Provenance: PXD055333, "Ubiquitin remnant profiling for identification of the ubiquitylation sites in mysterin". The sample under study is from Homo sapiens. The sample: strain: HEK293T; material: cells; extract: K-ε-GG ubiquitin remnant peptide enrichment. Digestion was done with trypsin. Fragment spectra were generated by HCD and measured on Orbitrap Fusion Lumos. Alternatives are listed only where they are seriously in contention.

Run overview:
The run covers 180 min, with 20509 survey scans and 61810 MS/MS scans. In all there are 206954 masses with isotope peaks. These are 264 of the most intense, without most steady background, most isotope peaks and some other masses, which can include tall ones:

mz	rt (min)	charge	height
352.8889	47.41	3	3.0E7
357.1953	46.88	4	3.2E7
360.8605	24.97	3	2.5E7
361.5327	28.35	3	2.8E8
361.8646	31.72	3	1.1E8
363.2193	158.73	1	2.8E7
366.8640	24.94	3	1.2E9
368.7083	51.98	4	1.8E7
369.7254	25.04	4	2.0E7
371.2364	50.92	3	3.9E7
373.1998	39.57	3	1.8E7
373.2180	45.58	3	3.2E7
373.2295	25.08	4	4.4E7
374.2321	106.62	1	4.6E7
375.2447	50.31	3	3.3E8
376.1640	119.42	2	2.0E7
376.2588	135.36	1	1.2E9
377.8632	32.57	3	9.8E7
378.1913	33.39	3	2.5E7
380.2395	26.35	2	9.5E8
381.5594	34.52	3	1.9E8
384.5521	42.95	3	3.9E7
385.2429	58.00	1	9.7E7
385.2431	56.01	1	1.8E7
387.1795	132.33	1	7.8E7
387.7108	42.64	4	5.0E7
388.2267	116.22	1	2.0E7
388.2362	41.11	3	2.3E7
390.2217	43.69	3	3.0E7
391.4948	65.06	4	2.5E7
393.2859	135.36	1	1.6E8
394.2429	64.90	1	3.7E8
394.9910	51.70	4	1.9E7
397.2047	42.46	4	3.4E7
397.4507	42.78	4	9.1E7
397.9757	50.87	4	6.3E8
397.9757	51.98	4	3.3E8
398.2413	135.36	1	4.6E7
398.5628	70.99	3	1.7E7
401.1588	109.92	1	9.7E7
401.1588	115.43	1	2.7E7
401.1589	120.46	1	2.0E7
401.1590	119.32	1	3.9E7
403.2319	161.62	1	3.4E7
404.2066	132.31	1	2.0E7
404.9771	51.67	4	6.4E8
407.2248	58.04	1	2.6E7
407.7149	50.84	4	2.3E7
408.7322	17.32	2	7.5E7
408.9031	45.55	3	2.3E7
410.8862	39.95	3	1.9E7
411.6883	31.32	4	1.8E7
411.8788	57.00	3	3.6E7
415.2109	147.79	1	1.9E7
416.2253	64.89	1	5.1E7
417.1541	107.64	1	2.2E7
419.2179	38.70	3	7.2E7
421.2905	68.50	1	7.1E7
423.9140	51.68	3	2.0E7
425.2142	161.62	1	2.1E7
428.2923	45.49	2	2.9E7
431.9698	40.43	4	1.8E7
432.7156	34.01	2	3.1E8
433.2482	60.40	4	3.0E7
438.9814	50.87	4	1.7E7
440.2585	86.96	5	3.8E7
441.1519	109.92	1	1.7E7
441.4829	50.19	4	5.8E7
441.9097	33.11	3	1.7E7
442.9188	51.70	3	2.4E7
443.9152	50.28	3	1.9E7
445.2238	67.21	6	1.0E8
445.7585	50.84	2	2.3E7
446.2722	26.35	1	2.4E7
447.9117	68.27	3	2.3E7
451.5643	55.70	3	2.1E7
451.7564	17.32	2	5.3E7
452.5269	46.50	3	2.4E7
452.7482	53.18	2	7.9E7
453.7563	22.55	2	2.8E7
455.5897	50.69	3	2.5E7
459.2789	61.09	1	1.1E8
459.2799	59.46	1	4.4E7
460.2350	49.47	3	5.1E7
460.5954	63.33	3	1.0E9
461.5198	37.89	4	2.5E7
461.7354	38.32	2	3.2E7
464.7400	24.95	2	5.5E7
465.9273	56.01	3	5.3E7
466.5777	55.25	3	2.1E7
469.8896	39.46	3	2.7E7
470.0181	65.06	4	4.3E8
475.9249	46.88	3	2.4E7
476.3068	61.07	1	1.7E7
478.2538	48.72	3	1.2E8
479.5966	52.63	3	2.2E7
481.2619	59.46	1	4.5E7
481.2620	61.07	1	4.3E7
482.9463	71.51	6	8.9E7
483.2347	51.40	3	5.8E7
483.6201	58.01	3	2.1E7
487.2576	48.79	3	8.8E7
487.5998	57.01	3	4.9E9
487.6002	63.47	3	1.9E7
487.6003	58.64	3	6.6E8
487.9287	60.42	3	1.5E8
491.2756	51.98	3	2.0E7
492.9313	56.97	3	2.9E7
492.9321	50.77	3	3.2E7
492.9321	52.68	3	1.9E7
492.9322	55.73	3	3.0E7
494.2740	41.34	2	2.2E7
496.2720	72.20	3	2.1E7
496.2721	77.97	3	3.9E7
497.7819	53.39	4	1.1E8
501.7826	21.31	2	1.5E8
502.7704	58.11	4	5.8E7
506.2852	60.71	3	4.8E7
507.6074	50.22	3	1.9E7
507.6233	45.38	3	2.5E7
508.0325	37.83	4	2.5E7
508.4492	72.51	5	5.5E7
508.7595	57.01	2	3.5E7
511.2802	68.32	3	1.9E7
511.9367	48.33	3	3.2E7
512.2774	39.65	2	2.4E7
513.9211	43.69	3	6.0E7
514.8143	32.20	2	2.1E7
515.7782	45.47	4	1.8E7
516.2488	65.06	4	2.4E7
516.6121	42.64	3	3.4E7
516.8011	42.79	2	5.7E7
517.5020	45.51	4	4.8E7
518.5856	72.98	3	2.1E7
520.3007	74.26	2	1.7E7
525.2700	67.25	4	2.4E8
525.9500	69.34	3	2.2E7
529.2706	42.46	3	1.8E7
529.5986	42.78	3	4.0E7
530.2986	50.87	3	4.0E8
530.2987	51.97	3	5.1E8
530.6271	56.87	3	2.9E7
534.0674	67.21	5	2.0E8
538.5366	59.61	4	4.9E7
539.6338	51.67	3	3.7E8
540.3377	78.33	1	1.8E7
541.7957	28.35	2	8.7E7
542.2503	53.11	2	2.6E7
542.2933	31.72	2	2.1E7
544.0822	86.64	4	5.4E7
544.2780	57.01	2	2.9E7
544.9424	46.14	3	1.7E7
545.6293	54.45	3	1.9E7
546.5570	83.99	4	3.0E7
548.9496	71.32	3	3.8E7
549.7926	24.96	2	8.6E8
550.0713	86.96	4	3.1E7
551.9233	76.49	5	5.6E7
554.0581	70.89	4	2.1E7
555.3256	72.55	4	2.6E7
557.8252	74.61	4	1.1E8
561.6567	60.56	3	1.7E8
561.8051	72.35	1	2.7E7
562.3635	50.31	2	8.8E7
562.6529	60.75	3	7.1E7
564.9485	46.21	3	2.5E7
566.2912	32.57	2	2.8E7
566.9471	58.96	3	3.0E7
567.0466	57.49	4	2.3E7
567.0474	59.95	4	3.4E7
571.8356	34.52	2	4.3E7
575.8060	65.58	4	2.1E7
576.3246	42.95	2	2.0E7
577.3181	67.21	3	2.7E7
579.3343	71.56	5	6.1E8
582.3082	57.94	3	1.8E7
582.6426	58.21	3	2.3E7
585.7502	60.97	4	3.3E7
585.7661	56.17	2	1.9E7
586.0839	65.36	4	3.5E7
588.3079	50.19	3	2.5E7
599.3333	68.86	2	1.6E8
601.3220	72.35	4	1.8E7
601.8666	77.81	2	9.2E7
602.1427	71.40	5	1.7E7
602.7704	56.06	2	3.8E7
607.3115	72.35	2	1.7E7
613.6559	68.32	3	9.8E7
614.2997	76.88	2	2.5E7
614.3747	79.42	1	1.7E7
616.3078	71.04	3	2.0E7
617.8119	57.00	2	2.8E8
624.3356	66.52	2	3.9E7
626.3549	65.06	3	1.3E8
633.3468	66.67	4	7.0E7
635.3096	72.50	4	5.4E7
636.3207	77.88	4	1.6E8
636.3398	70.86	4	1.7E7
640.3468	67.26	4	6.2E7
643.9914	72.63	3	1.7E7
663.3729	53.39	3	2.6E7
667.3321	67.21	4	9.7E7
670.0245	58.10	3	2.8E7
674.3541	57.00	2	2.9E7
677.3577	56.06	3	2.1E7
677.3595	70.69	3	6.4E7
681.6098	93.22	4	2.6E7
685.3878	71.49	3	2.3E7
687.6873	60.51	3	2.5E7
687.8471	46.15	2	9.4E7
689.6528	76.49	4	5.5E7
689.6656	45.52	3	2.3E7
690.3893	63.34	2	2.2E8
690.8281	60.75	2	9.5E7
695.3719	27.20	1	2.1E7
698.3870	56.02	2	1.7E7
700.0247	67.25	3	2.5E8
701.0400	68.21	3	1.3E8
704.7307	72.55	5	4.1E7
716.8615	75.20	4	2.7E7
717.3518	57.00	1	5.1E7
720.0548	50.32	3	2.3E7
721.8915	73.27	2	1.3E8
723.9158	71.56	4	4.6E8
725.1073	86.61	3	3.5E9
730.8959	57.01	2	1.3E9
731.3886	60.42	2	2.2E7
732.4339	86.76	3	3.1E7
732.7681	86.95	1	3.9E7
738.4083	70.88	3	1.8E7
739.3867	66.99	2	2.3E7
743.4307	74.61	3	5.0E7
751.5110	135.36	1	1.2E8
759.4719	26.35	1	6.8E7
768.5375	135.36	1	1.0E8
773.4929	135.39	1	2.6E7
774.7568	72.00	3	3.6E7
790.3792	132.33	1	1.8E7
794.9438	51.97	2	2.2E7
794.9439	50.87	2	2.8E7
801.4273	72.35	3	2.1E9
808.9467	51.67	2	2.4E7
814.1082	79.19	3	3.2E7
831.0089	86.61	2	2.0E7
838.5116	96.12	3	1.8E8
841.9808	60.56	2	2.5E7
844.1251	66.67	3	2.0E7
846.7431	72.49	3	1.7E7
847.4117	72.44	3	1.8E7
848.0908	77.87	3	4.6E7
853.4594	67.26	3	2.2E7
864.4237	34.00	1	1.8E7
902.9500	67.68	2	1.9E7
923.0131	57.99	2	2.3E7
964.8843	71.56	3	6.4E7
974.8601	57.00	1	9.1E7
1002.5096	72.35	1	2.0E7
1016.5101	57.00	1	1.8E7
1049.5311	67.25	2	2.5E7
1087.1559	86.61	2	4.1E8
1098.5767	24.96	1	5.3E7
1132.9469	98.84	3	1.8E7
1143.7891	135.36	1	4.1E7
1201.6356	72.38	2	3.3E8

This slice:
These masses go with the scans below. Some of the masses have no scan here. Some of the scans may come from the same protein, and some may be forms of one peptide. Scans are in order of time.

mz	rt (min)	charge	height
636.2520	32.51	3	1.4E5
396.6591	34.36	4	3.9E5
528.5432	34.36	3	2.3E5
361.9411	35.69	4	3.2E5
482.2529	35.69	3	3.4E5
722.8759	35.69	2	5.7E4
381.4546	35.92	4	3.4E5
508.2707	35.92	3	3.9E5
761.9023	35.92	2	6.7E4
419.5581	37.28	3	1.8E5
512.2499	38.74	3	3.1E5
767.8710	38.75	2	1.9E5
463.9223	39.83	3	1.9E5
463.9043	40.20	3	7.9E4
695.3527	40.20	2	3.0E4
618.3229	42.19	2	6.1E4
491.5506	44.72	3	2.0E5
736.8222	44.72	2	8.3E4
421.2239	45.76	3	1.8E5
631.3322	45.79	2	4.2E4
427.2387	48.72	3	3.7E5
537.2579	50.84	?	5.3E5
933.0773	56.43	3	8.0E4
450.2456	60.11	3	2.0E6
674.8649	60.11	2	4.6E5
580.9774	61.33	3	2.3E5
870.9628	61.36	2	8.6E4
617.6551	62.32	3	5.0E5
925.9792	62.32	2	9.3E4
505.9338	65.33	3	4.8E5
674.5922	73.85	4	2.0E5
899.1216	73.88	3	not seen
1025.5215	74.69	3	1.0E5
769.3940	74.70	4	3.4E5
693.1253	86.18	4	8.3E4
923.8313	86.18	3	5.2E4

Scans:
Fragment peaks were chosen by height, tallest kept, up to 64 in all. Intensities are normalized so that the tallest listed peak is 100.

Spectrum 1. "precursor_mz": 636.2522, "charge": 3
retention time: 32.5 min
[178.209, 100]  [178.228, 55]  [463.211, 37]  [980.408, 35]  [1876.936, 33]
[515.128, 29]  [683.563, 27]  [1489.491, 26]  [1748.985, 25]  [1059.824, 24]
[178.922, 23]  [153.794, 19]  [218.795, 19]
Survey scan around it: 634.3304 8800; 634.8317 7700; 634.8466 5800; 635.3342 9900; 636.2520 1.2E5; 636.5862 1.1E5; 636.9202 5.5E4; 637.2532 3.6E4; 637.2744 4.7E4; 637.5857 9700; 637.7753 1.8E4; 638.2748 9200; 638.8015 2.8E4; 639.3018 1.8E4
Best match: HPC(cam)NASMEC(cam)DK(gg)C(cam)QR (60%)
Protein: Zinc finger protein 330 (ZNF330, Q9Y3S2), if the peptide is right
Matched peaks:
- 463.211: y3
- 980.408: y6

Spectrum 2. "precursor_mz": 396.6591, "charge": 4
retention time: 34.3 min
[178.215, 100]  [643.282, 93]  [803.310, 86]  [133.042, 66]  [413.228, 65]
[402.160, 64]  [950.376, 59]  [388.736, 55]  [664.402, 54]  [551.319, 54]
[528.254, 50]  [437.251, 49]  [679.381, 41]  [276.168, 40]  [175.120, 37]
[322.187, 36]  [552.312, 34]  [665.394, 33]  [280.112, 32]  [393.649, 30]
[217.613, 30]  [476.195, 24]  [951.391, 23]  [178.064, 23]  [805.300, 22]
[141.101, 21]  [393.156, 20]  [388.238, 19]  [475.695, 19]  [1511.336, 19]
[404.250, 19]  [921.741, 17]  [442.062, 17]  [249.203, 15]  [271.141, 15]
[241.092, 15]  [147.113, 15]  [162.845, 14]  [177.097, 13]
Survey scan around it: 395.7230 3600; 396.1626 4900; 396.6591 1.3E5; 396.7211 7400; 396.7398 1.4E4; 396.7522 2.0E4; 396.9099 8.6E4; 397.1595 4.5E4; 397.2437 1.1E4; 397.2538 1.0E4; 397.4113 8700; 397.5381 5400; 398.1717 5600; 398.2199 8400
Best match: C(cam)K(gg)AC(cam)FC(cam)DDHTR (99%)
Protein: Zinc finger protein 330 (ZNF330, Q9Y3S2)
Matched peaks:
- 133.042: a1
- 175.120: y1
- 276.168: y2
- 393.156: y6-H2O++
- 393.649: y6-NH3++
- 402.160: y6++
- 413.228: y3
- 475.695: y7++
- 528.254: y4
- 643.282: y5
- 803.310: y6
- 950.376: y7

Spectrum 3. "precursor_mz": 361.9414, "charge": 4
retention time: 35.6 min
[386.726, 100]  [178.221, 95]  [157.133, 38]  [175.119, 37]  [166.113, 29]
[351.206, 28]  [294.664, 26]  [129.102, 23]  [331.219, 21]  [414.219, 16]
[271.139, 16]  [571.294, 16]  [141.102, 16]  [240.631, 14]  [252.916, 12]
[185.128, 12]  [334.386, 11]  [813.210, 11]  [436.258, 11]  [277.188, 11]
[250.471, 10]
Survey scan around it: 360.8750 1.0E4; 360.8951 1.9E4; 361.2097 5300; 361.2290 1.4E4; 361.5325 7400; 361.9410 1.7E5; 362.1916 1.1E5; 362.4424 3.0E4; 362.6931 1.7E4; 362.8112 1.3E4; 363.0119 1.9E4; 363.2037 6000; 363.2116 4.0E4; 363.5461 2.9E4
Best match: GK(gg)NC(cam)VAIAADRR (99%)
Protein: Proteasome subunit beta type-3 (PSMB3, P49720)
Matched peaks:
- 157.133: internal AI-CO
- 166.113: y2++
- 175.119: y1
- 185.128: internal AI
- 294.664: y5++
- 331.219: y2
- 351.206: y6++
- 386.726: y7++
- 436.258: y8++
- 571.294: y5-NH3

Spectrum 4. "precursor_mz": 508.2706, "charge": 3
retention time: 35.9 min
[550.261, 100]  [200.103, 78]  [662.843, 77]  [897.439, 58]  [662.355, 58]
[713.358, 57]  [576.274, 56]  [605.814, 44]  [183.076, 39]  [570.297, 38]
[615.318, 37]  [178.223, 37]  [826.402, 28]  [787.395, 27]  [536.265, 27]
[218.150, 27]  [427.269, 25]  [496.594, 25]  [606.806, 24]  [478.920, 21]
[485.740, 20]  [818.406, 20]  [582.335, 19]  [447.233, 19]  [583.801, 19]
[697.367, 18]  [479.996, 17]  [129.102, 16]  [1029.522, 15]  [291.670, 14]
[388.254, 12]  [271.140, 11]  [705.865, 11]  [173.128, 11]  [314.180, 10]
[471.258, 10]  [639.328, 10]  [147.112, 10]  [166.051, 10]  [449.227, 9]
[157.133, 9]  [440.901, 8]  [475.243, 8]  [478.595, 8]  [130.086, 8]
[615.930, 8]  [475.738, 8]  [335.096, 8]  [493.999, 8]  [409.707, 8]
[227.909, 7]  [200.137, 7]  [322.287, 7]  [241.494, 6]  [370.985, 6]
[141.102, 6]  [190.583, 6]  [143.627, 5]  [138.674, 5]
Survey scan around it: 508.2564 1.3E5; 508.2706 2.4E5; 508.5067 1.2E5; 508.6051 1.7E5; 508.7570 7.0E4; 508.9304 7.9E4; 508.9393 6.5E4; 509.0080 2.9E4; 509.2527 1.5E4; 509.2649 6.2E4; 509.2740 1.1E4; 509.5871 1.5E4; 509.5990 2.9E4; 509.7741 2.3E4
Best match: AQLAK(gg)AEDGHAVAK (99%)
Protein: Lamin-B2 (LMNB2, Q03252)
Matched peaks:
- 129.102: y1-H2O
- 130.086: y1-NH3
- 147.112: y1
- 183.076: b2-NH3
- 200.103: b2
- 200.137: y2-H2O
- 218.150: y2
- 291.670: y6++
- 388.254: y4
- 427.269: internal LAK(gg)
- 449.227: y9++
- 570.297: y10++
- 582.335: y6
- 605.814: y11++
- 662.355: y12++
- 697.367: y7
- 826.402: y8
- 897.439: y9

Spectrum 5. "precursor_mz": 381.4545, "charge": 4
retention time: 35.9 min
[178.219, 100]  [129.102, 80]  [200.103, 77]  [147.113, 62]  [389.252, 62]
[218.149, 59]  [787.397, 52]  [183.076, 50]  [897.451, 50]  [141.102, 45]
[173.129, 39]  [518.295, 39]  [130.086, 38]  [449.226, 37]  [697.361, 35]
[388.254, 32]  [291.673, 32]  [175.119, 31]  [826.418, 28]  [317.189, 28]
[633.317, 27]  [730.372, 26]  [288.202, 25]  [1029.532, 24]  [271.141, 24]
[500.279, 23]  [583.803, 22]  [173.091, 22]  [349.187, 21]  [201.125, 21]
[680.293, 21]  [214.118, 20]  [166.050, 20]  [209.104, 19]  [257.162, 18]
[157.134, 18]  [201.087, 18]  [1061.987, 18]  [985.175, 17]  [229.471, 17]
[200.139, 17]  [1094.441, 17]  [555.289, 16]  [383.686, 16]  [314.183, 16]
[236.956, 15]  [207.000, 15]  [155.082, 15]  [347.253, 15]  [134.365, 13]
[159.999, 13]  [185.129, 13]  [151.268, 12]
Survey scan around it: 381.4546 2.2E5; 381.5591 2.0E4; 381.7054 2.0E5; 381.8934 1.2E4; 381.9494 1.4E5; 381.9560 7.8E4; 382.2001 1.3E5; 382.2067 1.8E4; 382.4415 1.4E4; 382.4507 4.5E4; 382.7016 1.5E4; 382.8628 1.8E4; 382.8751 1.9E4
Same neutral mass as scan 4, at another charge and at about the same time. Recurring here: scan 4's y1, y2, y4, y6++, y7, y8, y9 and y9++.
Best match: AQLAK(gg)AEDGHAVAK (99%)
Protein: Lamin-B2 (LMNB2, Q03252)
Matched peaks:
- 129.102: y1-H2O
- 130.086: y1-NH3
- 147.113: y1
- 183.076: b2-NH3
- 200.103: b2
- 200.139: y2-H2O
- 201.125: y2-NH3
- 218.149: y2
- 291.673: y6++
- 349.187: y7++
- 388.254: y4
- 449.226: y9++
- 697.361: y7
- 826.418: y8
- 897.451: y9

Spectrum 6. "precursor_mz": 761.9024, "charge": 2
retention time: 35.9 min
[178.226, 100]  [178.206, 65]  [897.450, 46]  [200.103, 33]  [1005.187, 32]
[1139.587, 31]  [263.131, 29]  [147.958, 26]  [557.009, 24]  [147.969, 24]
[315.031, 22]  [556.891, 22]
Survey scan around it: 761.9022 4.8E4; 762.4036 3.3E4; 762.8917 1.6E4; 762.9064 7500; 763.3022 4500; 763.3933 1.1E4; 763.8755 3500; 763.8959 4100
Best match: AQLAK(gg)AEDGHAVAK (60%)
Protein: Lamin-B2 (LMNB2, Q03252), if the peptide is right
Matched peaks:
- 200.103: b2
- 897.450: y9
- 1139.587: y10

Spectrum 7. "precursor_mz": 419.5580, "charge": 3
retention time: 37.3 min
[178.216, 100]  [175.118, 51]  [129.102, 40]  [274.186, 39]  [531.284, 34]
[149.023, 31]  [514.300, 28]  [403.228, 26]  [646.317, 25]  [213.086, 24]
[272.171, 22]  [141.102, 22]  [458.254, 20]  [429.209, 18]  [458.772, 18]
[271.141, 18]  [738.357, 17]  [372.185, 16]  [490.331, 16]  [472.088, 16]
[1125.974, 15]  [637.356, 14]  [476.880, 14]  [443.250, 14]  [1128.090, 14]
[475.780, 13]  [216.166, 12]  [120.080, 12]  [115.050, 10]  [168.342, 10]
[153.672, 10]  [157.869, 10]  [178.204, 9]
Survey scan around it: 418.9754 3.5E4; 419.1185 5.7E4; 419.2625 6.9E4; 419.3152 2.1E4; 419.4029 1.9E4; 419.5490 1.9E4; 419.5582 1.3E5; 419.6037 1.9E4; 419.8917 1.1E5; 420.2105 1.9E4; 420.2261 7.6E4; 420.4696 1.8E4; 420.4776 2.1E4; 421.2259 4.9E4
Best match: LK(gg)SAPDQEVR (99%)
Protein: ADP-ribosylation factor-like protein 3 (ARL3, P36405)
Matched peaks:
- 175.118: y1
- 274.186: y2
- 372.185: y6++
- 403.228: y3
- 514.300: b4
- 531.284: y4
- 646.317: y5

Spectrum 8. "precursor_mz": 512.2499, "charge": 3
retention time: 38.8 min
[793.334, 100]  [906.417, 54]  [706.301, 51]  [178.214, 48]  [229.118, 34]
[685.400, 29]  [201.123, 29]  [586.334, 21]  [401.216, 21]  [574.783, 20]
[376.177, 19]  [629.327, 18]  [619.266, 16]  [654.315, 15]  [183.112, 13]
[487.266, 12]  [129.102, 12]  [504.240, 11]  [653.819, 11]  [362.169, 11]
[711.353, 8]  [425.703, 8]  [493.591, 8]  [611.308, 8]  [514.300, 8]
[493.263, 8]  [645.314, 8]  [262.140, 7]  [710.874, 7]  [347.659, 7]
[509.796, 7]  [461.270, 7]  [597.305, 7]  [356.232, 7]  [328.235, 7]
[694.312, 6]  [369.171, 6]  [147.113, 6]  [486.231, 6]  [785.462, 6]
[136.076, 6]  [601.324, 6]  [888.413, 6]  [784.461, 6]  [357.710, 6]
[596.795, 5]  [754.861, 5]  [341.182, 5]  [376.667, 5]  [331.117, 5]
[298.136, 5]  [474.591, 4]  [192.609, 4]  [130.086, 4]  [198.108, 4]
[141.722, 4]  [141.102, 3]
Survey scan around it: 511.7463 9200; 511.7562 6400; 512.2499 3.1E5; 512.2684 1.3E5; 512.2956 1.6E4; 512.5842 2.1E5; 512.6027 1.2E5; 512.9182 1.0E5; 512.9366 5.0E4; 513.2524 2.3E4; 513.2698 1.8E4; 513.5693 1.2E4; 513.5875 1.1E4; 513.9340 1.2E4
Best match: LDSAK(gg)LSSDQNDK (99%)
Protein: Lamin-B2 (LMNB2, Q03252)
Matched peaks:
- 129.102: y1-H2O
- 130.086: y1-NH3
- 147.113: y1
- 201.123: a2
- 229.118: b2
- 262.140: y2
- 298.136: b3-H2O
- 328.235: internal K(gg)L-CO
- 356.232: internal K(gg)L
- 369.171: b4-H2O
- 376.177: y3
- 401.216: internal SAK(gg)
- 486.231: y4-H2O
- 504.240: y4
- 514.300: internal SAK(gg)L
- 574.783: y9++
- 611.308: b5-H2O
- 619.266: y5
- 629.327: b5
- 653.819: y11++
- 654.315: y11++ isotope
- 706.301: y6
- 793.334: y7
- 888.413: y8-H2O
- 906.417: y8

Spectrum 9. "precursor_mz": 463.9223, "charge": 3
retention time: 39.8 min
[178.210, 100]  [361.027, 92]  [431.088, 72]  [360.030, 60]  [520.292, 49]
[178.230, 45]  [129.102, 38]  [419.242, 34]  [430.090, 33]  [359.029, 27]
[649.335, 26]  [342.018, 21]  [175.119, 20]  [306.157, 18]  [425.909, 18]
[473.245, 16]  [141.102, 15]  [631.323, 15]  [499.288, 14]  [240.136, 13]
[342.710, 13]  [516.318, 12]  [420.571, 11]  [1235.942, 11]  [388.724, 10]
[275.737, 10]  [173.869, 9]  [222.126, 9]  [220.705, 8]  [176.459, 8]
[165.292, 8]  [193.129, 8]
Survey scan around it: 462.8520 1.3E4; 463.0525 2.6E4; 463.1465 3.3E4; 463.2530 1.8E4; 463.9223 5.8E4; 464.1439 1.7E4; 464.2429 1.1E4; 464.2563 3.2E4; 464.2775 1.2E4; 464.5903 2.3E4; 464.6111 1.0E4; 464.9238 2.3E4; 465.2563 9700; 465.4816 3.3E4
Best match: KQLEK(gg)ETLMR (99%)
Protein: Lamin-B2 (LMNB2, Q03252)
Matched peaks:
- 175.119: y1
- 240.136: b2-NH3
- 306.157: y2
- 419.242: y3
- 499.288: b4
- 520.292: y4
- 649.335: y5

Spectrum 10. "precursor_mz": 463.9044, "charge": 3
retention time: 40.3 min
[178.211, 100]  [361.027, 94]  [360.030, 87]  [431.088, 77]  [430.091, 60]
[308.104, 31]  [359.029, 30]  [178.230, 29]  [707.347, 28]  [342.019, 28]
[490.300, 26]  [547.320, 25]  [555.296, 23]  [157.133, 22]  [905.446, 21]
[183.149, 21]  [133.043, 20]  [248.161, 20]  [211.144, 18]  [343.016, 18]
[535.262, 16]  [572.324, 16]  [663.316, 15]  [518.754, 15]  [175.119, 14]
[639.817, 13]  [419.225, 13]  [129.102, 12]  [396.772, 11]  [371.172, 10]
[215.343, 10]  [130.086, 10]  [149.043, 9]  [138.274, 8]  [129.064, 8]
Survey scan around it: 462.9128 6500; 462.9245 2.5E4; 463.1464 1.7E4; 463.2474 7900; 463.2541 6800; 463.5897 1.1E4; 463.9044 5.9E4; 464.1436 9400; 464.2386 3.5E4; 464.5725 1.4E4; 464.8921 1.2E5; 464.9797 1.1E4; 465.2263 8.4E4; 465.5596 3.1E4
Best match: LPIC(cam)AQC(cam)GK(gg)TK (99%)
Protein: Zinc finger protein 330 (ZNF330, Q9Y3S2)
Matched peaks:
- 129.102: y1-H2O
- 130.086: y1-NH3
- 133.043: immonium C(cam)
- 183.149: a2
- 211.144: b2
- 248.161: y2
- 490.300: y3
- 547.320: y4
- 555.296: b5
- 707.347: y5

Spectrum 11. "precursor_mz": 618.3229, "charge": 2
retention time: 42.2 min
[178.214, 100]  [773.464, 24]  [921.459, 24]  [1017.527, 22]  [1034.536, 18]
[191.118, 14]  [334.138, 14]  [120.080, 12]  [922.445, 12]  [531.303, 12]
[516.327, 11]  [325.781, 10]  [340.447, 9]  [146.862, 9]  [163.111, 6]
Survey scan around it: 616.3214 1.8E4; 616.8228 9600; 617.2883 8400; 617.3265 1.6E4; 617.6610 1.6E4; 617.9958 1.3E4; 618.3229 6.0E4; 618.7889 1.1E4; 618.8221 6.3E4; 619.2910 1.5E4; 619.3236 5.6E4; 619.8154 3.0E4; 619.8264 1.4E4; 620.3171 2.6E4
Best match: FADEGTVVK(gg)R (90%)
Protein: Putative E3 ubiquitin-protein ligase UBR7 (UBR7, Q8N806)
Matched peaks:
- 120.080: immonium F
- 191.118: a2
- 334.138: b3
- 516.327: y3
- 773.464: y6
- 1017.527: y8

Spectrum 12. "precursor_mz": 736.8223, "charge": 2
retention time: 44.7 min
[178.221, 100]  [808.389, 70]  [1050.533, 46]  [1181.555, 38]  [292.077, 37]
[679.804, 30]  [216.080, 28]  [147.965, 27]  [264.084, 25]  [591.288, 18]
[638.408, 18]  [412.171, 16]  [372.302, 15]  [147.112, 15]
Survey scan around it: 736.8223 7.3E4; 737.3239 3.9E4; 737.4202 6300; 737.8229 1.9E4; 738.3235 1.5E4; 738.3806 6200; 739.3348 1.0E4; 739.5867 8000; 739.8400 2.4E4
Best match: C(cam)MMK(gg)SSDC(cam)VIK (90%)
Protein: Zinc finger protein 330 (ZNF330, Q9Y3S2)
Matched peaks:
- 147.112: y1
- 264.084: a2
- 292.077: b2
- 591.288: y9++
- 808.389: y7
- 1050.533: y8
- 1181.555: y9

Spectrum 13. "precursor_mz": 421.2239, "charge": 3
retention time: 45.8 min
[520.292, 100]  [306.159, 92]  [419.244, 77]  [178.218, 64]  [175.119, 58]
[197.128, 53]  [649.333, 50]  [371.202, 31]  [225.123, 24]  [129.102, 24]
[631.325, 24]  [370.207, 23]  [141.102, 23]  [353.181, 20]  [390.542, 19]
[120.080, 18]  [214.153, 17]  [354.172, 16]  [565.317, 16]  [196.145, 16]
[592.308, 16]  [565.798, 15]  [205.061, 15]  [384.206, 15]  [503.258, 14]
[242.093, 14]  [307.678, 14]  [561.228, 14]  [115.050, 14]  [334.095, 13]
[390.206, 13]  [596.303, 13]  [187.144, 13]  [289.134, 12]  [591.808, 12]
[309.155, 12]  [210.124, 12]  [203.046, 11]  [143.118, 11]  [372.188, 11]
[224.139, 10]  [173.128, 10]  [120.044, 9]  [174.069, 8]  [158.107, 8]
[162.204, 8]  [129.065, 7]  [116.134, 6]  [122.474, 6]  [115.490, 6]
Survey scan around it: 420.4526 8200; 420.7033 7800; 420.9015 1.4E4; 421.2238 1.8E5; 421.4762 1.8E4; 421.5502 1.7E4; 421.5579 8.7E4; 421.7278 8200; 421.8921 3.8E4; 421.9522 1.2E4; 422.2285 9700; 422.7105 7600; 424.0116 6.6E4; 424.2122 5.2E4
Against scan 9, this peptide measures about 128.10 Da lighter. The peaks in common include that scan's y1, y2, y3, y4 and y5.
Best match: QLEK(gg)ETLMR (99%)
Protein: Lamin-B2 (LMNB2, Q03252)
Matched peaks:
- 175.119: y1
- 210.124: y3++
- 214.153: a2
- 224.139: b2-H2O
- 225.123: b2-NH3
- 289.134: y2-NH3
- 306.159: y2
- 353.181: b3-H2O
- 372.188: internal EK(gg)
- 419.244: y3
- 520.292: y4
- 596.303: b4-NH3
- 631.325: y5-H2O
- 649.333: y5

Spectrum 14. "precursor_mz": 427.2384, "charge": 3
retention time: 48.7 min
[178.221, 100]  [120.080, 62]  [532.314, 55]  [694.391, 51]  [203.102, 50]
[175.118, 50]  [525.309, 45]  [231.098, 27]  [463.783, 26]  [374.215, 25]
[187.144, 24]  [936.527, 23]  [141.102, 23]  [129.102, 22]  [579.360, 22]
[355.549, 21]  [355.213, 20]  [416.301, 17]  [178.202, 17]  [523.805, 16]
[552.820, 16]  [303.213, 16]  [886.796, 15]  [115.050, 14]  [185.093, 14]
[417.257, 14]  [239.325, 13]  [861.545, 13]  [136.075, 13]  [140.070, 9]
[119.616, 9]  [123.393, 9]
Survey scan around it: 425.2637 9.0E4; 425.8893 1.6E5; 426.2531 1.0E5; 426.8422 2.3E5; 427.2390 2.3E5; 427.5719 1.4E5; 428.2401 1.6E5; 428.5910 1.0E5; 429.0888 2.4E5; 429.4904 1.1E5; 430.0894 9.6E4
Best match: TELK(gg)DYLKR (99%)
Protein: Putative E3 ubiquitin-protein ligase UBR7 (UBR7, Q8N806)
Matched peaks:
- 136.075: immonium Y
- 175.118: y1
- 203.102: a2
- 231.098: b2
- 303.213: y2
- 416.301: y3
- 525.309: y7++
- 579.360: y4
- 694.391: y5
- 936.527: y6

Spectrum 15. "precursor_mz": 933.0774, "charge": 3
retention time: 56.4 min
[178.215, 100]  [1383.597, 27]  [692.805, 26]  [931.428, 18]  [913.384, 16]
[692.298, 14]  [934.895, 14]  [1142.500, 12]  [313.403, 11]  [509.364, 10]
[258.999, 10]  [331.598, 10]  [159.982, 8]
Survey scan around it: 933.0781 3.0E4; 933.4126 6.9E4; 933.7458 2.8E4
Best match: WSAEASGK(gg)PSPSDPGSGTATMMNSSSR (60%)
Protein: Transport and Golgi organization protein 1 homolog (MIA3, Q5JRA6), if the peptide is right
Matched peaks:
- 692.298: y14++
- 913.384: y8
- 931.428: b8
- 1142.500: y11
- 1383.597: y14

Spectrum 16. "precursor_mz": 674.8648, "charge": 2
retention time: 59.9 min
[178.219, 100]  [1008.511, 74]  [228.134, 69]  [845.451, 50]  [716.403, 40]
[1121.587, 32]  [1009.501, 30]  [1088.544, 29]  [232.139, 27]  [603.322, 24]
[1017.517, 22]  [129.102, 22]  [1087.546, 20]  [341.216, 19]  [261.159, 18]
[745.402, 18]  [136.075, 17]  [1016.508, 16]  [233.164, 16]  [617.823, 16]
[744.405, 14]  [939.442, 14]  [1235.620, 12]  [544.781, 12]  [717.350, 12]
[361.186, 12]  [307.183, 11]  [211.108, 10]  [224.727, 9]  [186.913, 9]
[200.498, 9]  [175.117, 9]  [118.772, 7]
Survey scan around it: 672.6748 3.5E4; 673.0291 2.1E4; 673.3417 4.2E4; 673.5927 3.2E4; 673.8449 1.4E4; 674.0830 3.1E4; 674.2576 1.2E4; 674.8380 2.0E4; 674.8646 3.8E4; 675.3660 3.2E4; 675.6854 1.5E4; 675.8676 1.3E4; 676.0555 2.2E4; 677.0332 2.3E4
Best match: LNLYELK(gg)EGR (99%)
Protein: Proteasome subunit beta type-3 (PSMB3, P49720)
Matched peaks:
- 136.075: immonium Y
- 175.117: y1
- 211.108: b2-NH3
- 228.134: b2
- 232.139: y2
- 341.216: b3
- 361.186: y3
- 603.322: y4
- 716.403: y5
- 845.451: y6
- 1008.511: y7
- 1121.587: y8
- 1235.620: y9

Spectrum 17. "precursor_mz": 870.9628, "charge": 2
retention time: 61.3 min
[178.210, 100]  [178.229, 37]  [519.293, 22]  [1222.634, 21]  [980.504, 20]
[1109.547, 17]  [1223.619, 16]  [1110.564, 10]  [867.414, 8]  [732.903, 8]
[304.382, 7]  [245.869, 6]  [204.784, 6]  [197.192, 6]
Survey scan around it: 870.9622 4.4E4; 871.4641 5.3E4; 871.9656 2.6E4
Best match: LYK(gg)LELEQTYQAK (90%)
Protein: Lamin-B2 (LMNB2, Q03252)
Matched peaks:
- 519.293: b3
- 867.414: y7
- 980.504: y8
- 1109.547: y9
- 1222.634: y10

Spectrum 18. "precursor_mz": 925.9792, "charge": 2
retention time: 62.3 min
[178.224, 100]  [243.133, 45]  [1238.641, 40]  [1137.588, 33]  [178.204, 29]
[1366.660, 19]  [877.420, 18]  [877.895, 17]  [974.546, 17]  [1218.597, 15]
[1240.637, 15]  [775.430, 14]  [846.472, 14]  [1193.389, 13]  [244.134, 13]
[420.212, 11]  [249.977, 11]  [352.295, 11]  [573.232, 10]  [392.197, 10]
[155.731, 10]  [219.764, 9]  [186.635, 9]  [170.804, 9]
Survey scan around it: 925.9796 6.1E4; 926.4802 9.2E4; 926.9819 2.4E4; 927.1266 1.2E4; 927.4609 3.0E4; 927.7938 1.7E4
Best match: LELEQTYQAK(gg)LDSAK (95%)
Protein: Lamin-B2 (LMNB2, Q03252)
Matched peaks:
- 243.133: b2
- 420.212: y4
- 775.430: y6
- 846.472: y7
- 877.420: b7
- 974.546: y8
- 1137.588: y9
- 1238.641: y10

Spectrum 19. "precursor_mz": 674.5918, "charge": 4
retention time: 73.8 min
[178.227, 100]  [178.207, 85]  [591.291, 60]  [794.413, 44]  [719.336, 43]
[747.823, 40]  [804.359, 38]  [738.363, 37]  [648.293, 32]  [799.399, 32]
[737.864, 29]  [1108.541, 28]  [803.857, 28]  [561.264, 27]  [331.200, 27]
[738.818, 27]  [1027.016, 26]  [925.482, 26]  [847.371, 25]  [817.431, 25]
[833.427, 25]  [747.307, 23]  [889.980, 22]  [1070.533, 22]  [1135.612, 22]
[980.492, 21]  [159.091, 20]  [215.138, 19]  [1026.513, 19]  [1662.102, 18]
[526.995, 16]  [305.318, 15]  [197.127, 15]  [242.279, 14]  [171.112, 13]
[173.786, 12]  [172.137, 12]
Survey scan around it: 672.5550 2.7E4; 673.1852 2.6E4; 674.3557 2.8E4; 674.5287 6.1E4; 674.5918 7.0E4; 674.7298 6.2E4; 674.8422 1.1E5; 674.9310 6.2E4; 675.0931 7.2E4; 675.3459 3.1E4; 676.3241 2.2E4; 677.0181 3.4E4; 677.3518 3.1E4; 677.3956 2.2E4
Best match: MRLESLSYQLSGLQK(gg)QASAAEDR (90%)
Protein: Lamin-B2 (LMNB2, Q03252)
Matched peaks:
- 561.264: y5
- 648.293: y6
- 719.336: y7
- 737.864: y13++
- 738.363: y13++ isotope
- 794.413: y14++
- 799.399: b7-H2O
- 817.431: b7
- 980.492: b8
- 1108.541: b9

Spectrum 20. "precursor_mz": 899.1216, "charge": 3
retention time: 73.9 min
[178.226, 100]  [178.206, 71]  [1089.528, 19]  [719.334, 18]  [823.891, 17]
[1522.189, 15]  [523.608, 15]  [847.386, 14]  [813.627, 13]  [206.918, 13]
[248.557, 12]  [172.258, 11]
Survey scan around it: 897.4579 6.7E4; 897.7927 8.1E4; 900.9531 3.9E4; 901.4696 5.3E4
Best match: MRLESLSYQLSGLQK(gg)QASAAEDR (60%)
Protein: Lamin-B2 (LMNB2, Q03252), if the peptide is right
Matched peaks:
- 719.334: y7
- 847.386: y8
- 1089.528: y9

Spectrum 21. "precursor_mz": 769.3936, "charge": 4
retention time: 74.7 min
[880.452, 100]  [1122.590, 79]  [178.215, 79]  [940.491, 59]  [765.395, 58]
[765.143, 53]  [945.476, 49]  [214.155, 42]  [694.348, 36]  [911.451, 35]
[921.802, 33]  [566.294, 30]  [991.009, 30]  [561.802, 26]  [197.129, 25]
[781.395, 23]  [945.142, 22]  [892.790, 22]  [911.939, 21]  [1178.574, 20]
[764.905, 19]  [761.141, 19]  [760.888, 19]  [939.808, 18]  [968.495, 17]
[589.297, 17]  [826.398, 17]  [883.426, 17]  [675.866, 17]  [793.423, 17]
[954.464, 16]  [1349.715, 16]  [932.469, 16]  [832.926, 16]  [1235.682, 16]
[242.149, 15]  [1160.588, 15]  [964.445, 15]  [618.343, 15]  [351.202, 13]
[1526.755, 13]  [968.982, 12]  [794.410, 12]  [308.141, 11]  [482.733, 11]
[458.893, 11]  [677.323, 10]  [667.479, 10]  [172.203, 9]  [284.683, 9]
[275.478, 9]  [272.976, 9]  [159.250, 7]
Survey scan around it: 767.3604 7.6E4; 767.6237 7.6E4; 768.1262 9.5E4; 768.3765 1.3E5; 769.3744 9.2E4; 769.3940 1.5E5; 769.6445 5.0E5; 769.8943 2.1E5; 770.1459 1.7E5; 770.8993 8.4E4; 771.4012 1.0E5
Best match: QLASEDISHITPTQGFNIK(gg)SVQSQGFK (90%)
Protein: ADP-ribosylation factor-like protein 3 (ARL3, P36405)
Matched peaks:
- 214.155: a2
- 242.149: b2
- 351.202: y3
- 561.802: y9++
- 566.294: y5
- 589.297: b11-H2O++
- 618.343: y10++
- 677.323: y6-NH3
- 694.348: y6
- 764.905: precursor-H2O++++
- 765.143: precursor-NH3++++
- 765.395: precursor-NH3++++ isotope
- 793.423: y7
- 794.410: b21+++
- 826.398: b8-H2O
- 832.926: y14-NH3++
- 880.452: y8
- 911.451: b17-H2O++
- 911.939: b17-NH3++
- 940.491: y16++
- 945.142: y25+++
- 945.476: y25+++ isotope
- 964.445: b9-NH3
- 991.009: y17++
- 1122.590: y9
- 1178.574: b11-NH3
- 1235.682: y10
- 1349.715: y11

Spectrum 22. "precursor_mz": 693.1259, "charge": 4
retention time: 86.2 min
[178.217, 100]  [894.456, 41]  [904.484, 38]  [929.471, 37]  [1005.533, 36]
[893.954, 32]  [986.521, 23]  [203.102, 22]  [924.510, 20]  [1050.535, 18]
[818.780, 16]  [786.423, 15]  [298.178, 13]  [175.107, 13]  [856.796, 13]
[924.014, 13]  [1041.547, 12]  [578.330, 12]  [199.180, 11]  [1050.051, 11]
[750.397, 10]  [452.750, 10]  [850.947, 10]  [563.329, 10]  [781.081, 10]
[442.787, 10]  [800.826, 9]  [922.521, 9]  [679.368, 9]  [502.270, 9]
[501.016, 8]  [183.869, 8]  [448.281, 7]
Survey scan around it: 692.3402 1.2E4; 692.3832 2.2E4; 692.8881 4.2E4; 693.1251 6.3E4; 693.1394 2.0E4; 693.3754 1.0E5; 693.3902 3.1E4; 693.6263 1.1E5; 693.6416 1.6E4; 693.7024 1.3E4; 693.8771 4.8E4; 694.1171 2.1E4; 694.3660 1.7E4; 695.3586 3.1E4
Best match: TTLLK(gg)QLASEDISHITPTQGFNIK (90%)
Protein: ADP-ribosylation factor-like protein 3 (ARL3, P36405)
Matched peaks:
- 175.107: a2
- 203.102: b2
- 298.178: b3-H2O
- 452.750: y8++
- 578.330: y5
- 750.397: b20+++
- 781.081: y20+++
- 818.780: y21+++
- 893.954: y16++
- 894.456: y16++ isotope
- 904.484: y8
- 924.510: b16-H2O++
- 929.471: y17++
- 1005.533: y9
- 1041.547: y19-NH3++
- 1050.051: y19++

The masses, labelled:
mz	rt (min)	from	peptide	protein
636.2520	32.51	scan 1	HPC(cam)NASMEC(cam)DK(gg)C(cam)QR (uncertain)	ZNF330, if the peptide is right
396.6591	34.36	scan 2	C(cam)K(gg)AC(cam)FC(cam)DDHTR	ZNF330
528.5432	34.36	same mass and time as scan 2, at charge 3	C(cam)K(gg)AC(cam)FC(cam)DDHTR	ZNF330
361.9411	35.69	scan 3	GK(gg)NC(cam)VAIAADRR	PSMB3
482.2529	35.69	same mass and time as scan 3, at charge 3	GK(gg)NC(cam)VAIAADRR	PSMB3
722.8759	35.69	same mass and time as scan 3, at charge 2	GK(gg)NC(cam)VAIAADRR	PSMB3
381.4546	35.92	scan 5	AQLAK(gg)AEDGHAVAK	LMNB2
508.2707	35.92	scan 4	AQLAK(gg)AEDGHAVAK	LMNB2
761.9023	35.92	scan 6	AQLAK(gg)AEDGHAVAK (uncertain)	LMNB2, if the peptide is right
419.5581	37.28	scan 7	LK(gg)SAPDQEVR	ARL3
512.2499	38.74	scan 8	LDSAK(gg)LSSDQNDK	LMNB2
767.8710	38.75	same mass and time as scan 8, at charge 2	LDSAK(gg)LSSDQNDK	LMNB2
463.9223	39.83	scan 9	KQLEK(gg)ETLMR	LMNB2
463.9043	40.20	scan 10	LPIC(cam)AQC(cam)GK(gg)TK	ZNF330
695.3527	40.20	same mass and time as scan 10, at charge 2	LPIC(cam)AQC(cam)GK(gg)TK	ZNF330
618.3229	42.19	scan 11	FADEGTVVK(gg)R	UBR7
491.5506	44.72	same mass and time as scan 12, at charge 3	C(cam)MMK(gg)SSDC(cam)VIK	ZNF330
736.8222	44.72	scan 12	C(cam)MMK(gg)SSDC(cam)VIK	ZNF330
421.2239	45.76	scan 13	QLEK(gg)ETLMR	LMNB2
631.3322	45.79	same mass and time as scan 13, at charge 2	QLEK(gg)ETLMR	LMNB2
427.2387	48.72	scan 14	TELK(gg)DYLKR	UBR7
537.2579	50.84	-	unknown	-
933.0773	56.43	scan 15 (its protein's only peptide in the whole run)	WSAEASGK(gg)PSPSDPGSGTATMMNSSSR (uncertain)	MIA3, if the peptide is right (rests on one peptide)
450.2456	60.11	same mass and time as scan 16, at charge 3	LNLYELK(gg)EGR	PSMB3
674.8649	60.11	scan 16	LNLYELK(gg)EGR	PSMB3
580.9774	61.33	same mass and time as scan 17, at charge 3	LYK(gg)LELEQTYQAK	LMNB2
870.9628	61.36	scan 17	LYK(gg)LELEQTYQAK	LMNB2
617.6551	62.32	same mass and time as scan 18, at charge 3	LELEQTYQAK(gg)LDSAK	LMNB2
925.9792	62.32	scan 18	LELEQTYQAK(gg)LDSAK	LMNB2
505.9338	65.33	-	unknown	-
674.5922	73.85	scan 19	MRLESLSYQLSGLQK(gg)QASAAEDR	LMNB2
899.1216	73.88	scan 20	MRLESLSYQLSGLQK(gg)QASAAEDR (uncertain)	LMNB2, if the peptide is right
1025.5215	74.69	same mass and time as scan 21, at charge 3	QLASEDISHITPTQGFNIK(gg)SVQSQGFK	ARL3
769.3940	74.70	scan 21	QLASEDISHITPTQGFNIK(gg)SVQSQGFK	ARL3
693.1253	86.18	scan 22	TTLLK(gg)QLASEDISHITPTQGFNIK	ARL3
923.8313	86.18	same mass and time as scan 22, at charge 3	TTLLK(gg)QLASEDISHITPTQGFNIK	ARL3

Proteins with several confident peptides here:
- Scans 2, 10 and 12: 3 peptides of Zinc finger protein 330 (ZNF330, Q9Y3S2). These scans cover residues 64-85 and 189-199 of its 320 residues. Scan 1 may belong here too.
- Scans 3 and 16: 2 peptides of Proteasome subunit beta type-3 (PSMB3, P49720). These scans cover residues 16-27 and 71-80 of its 205 residues.
- Scans 4, 5, 8, 9, 13, 17, 18 and 19: 7 peptides of Lamin-B2 (LMNB2, Q03252). These scans cover residues 182-205, 273-298 and 312-334 of its 620 residues. Scans 6 and 20 may belong here too.
- Scans 7, 21 and 22: 3 peptides of ADP-ribosylation factor-like protein 3 (ARL3, P36405). These scans cover residues 10-19 and 31-62 of its 182 residues.
- Scans 11 and 14: 2 peptides of Putative E3 ubiquitin-protein ligase UBR7 (UBR7, Q8N806). These scans cover residues 381-399 of its 425 residues.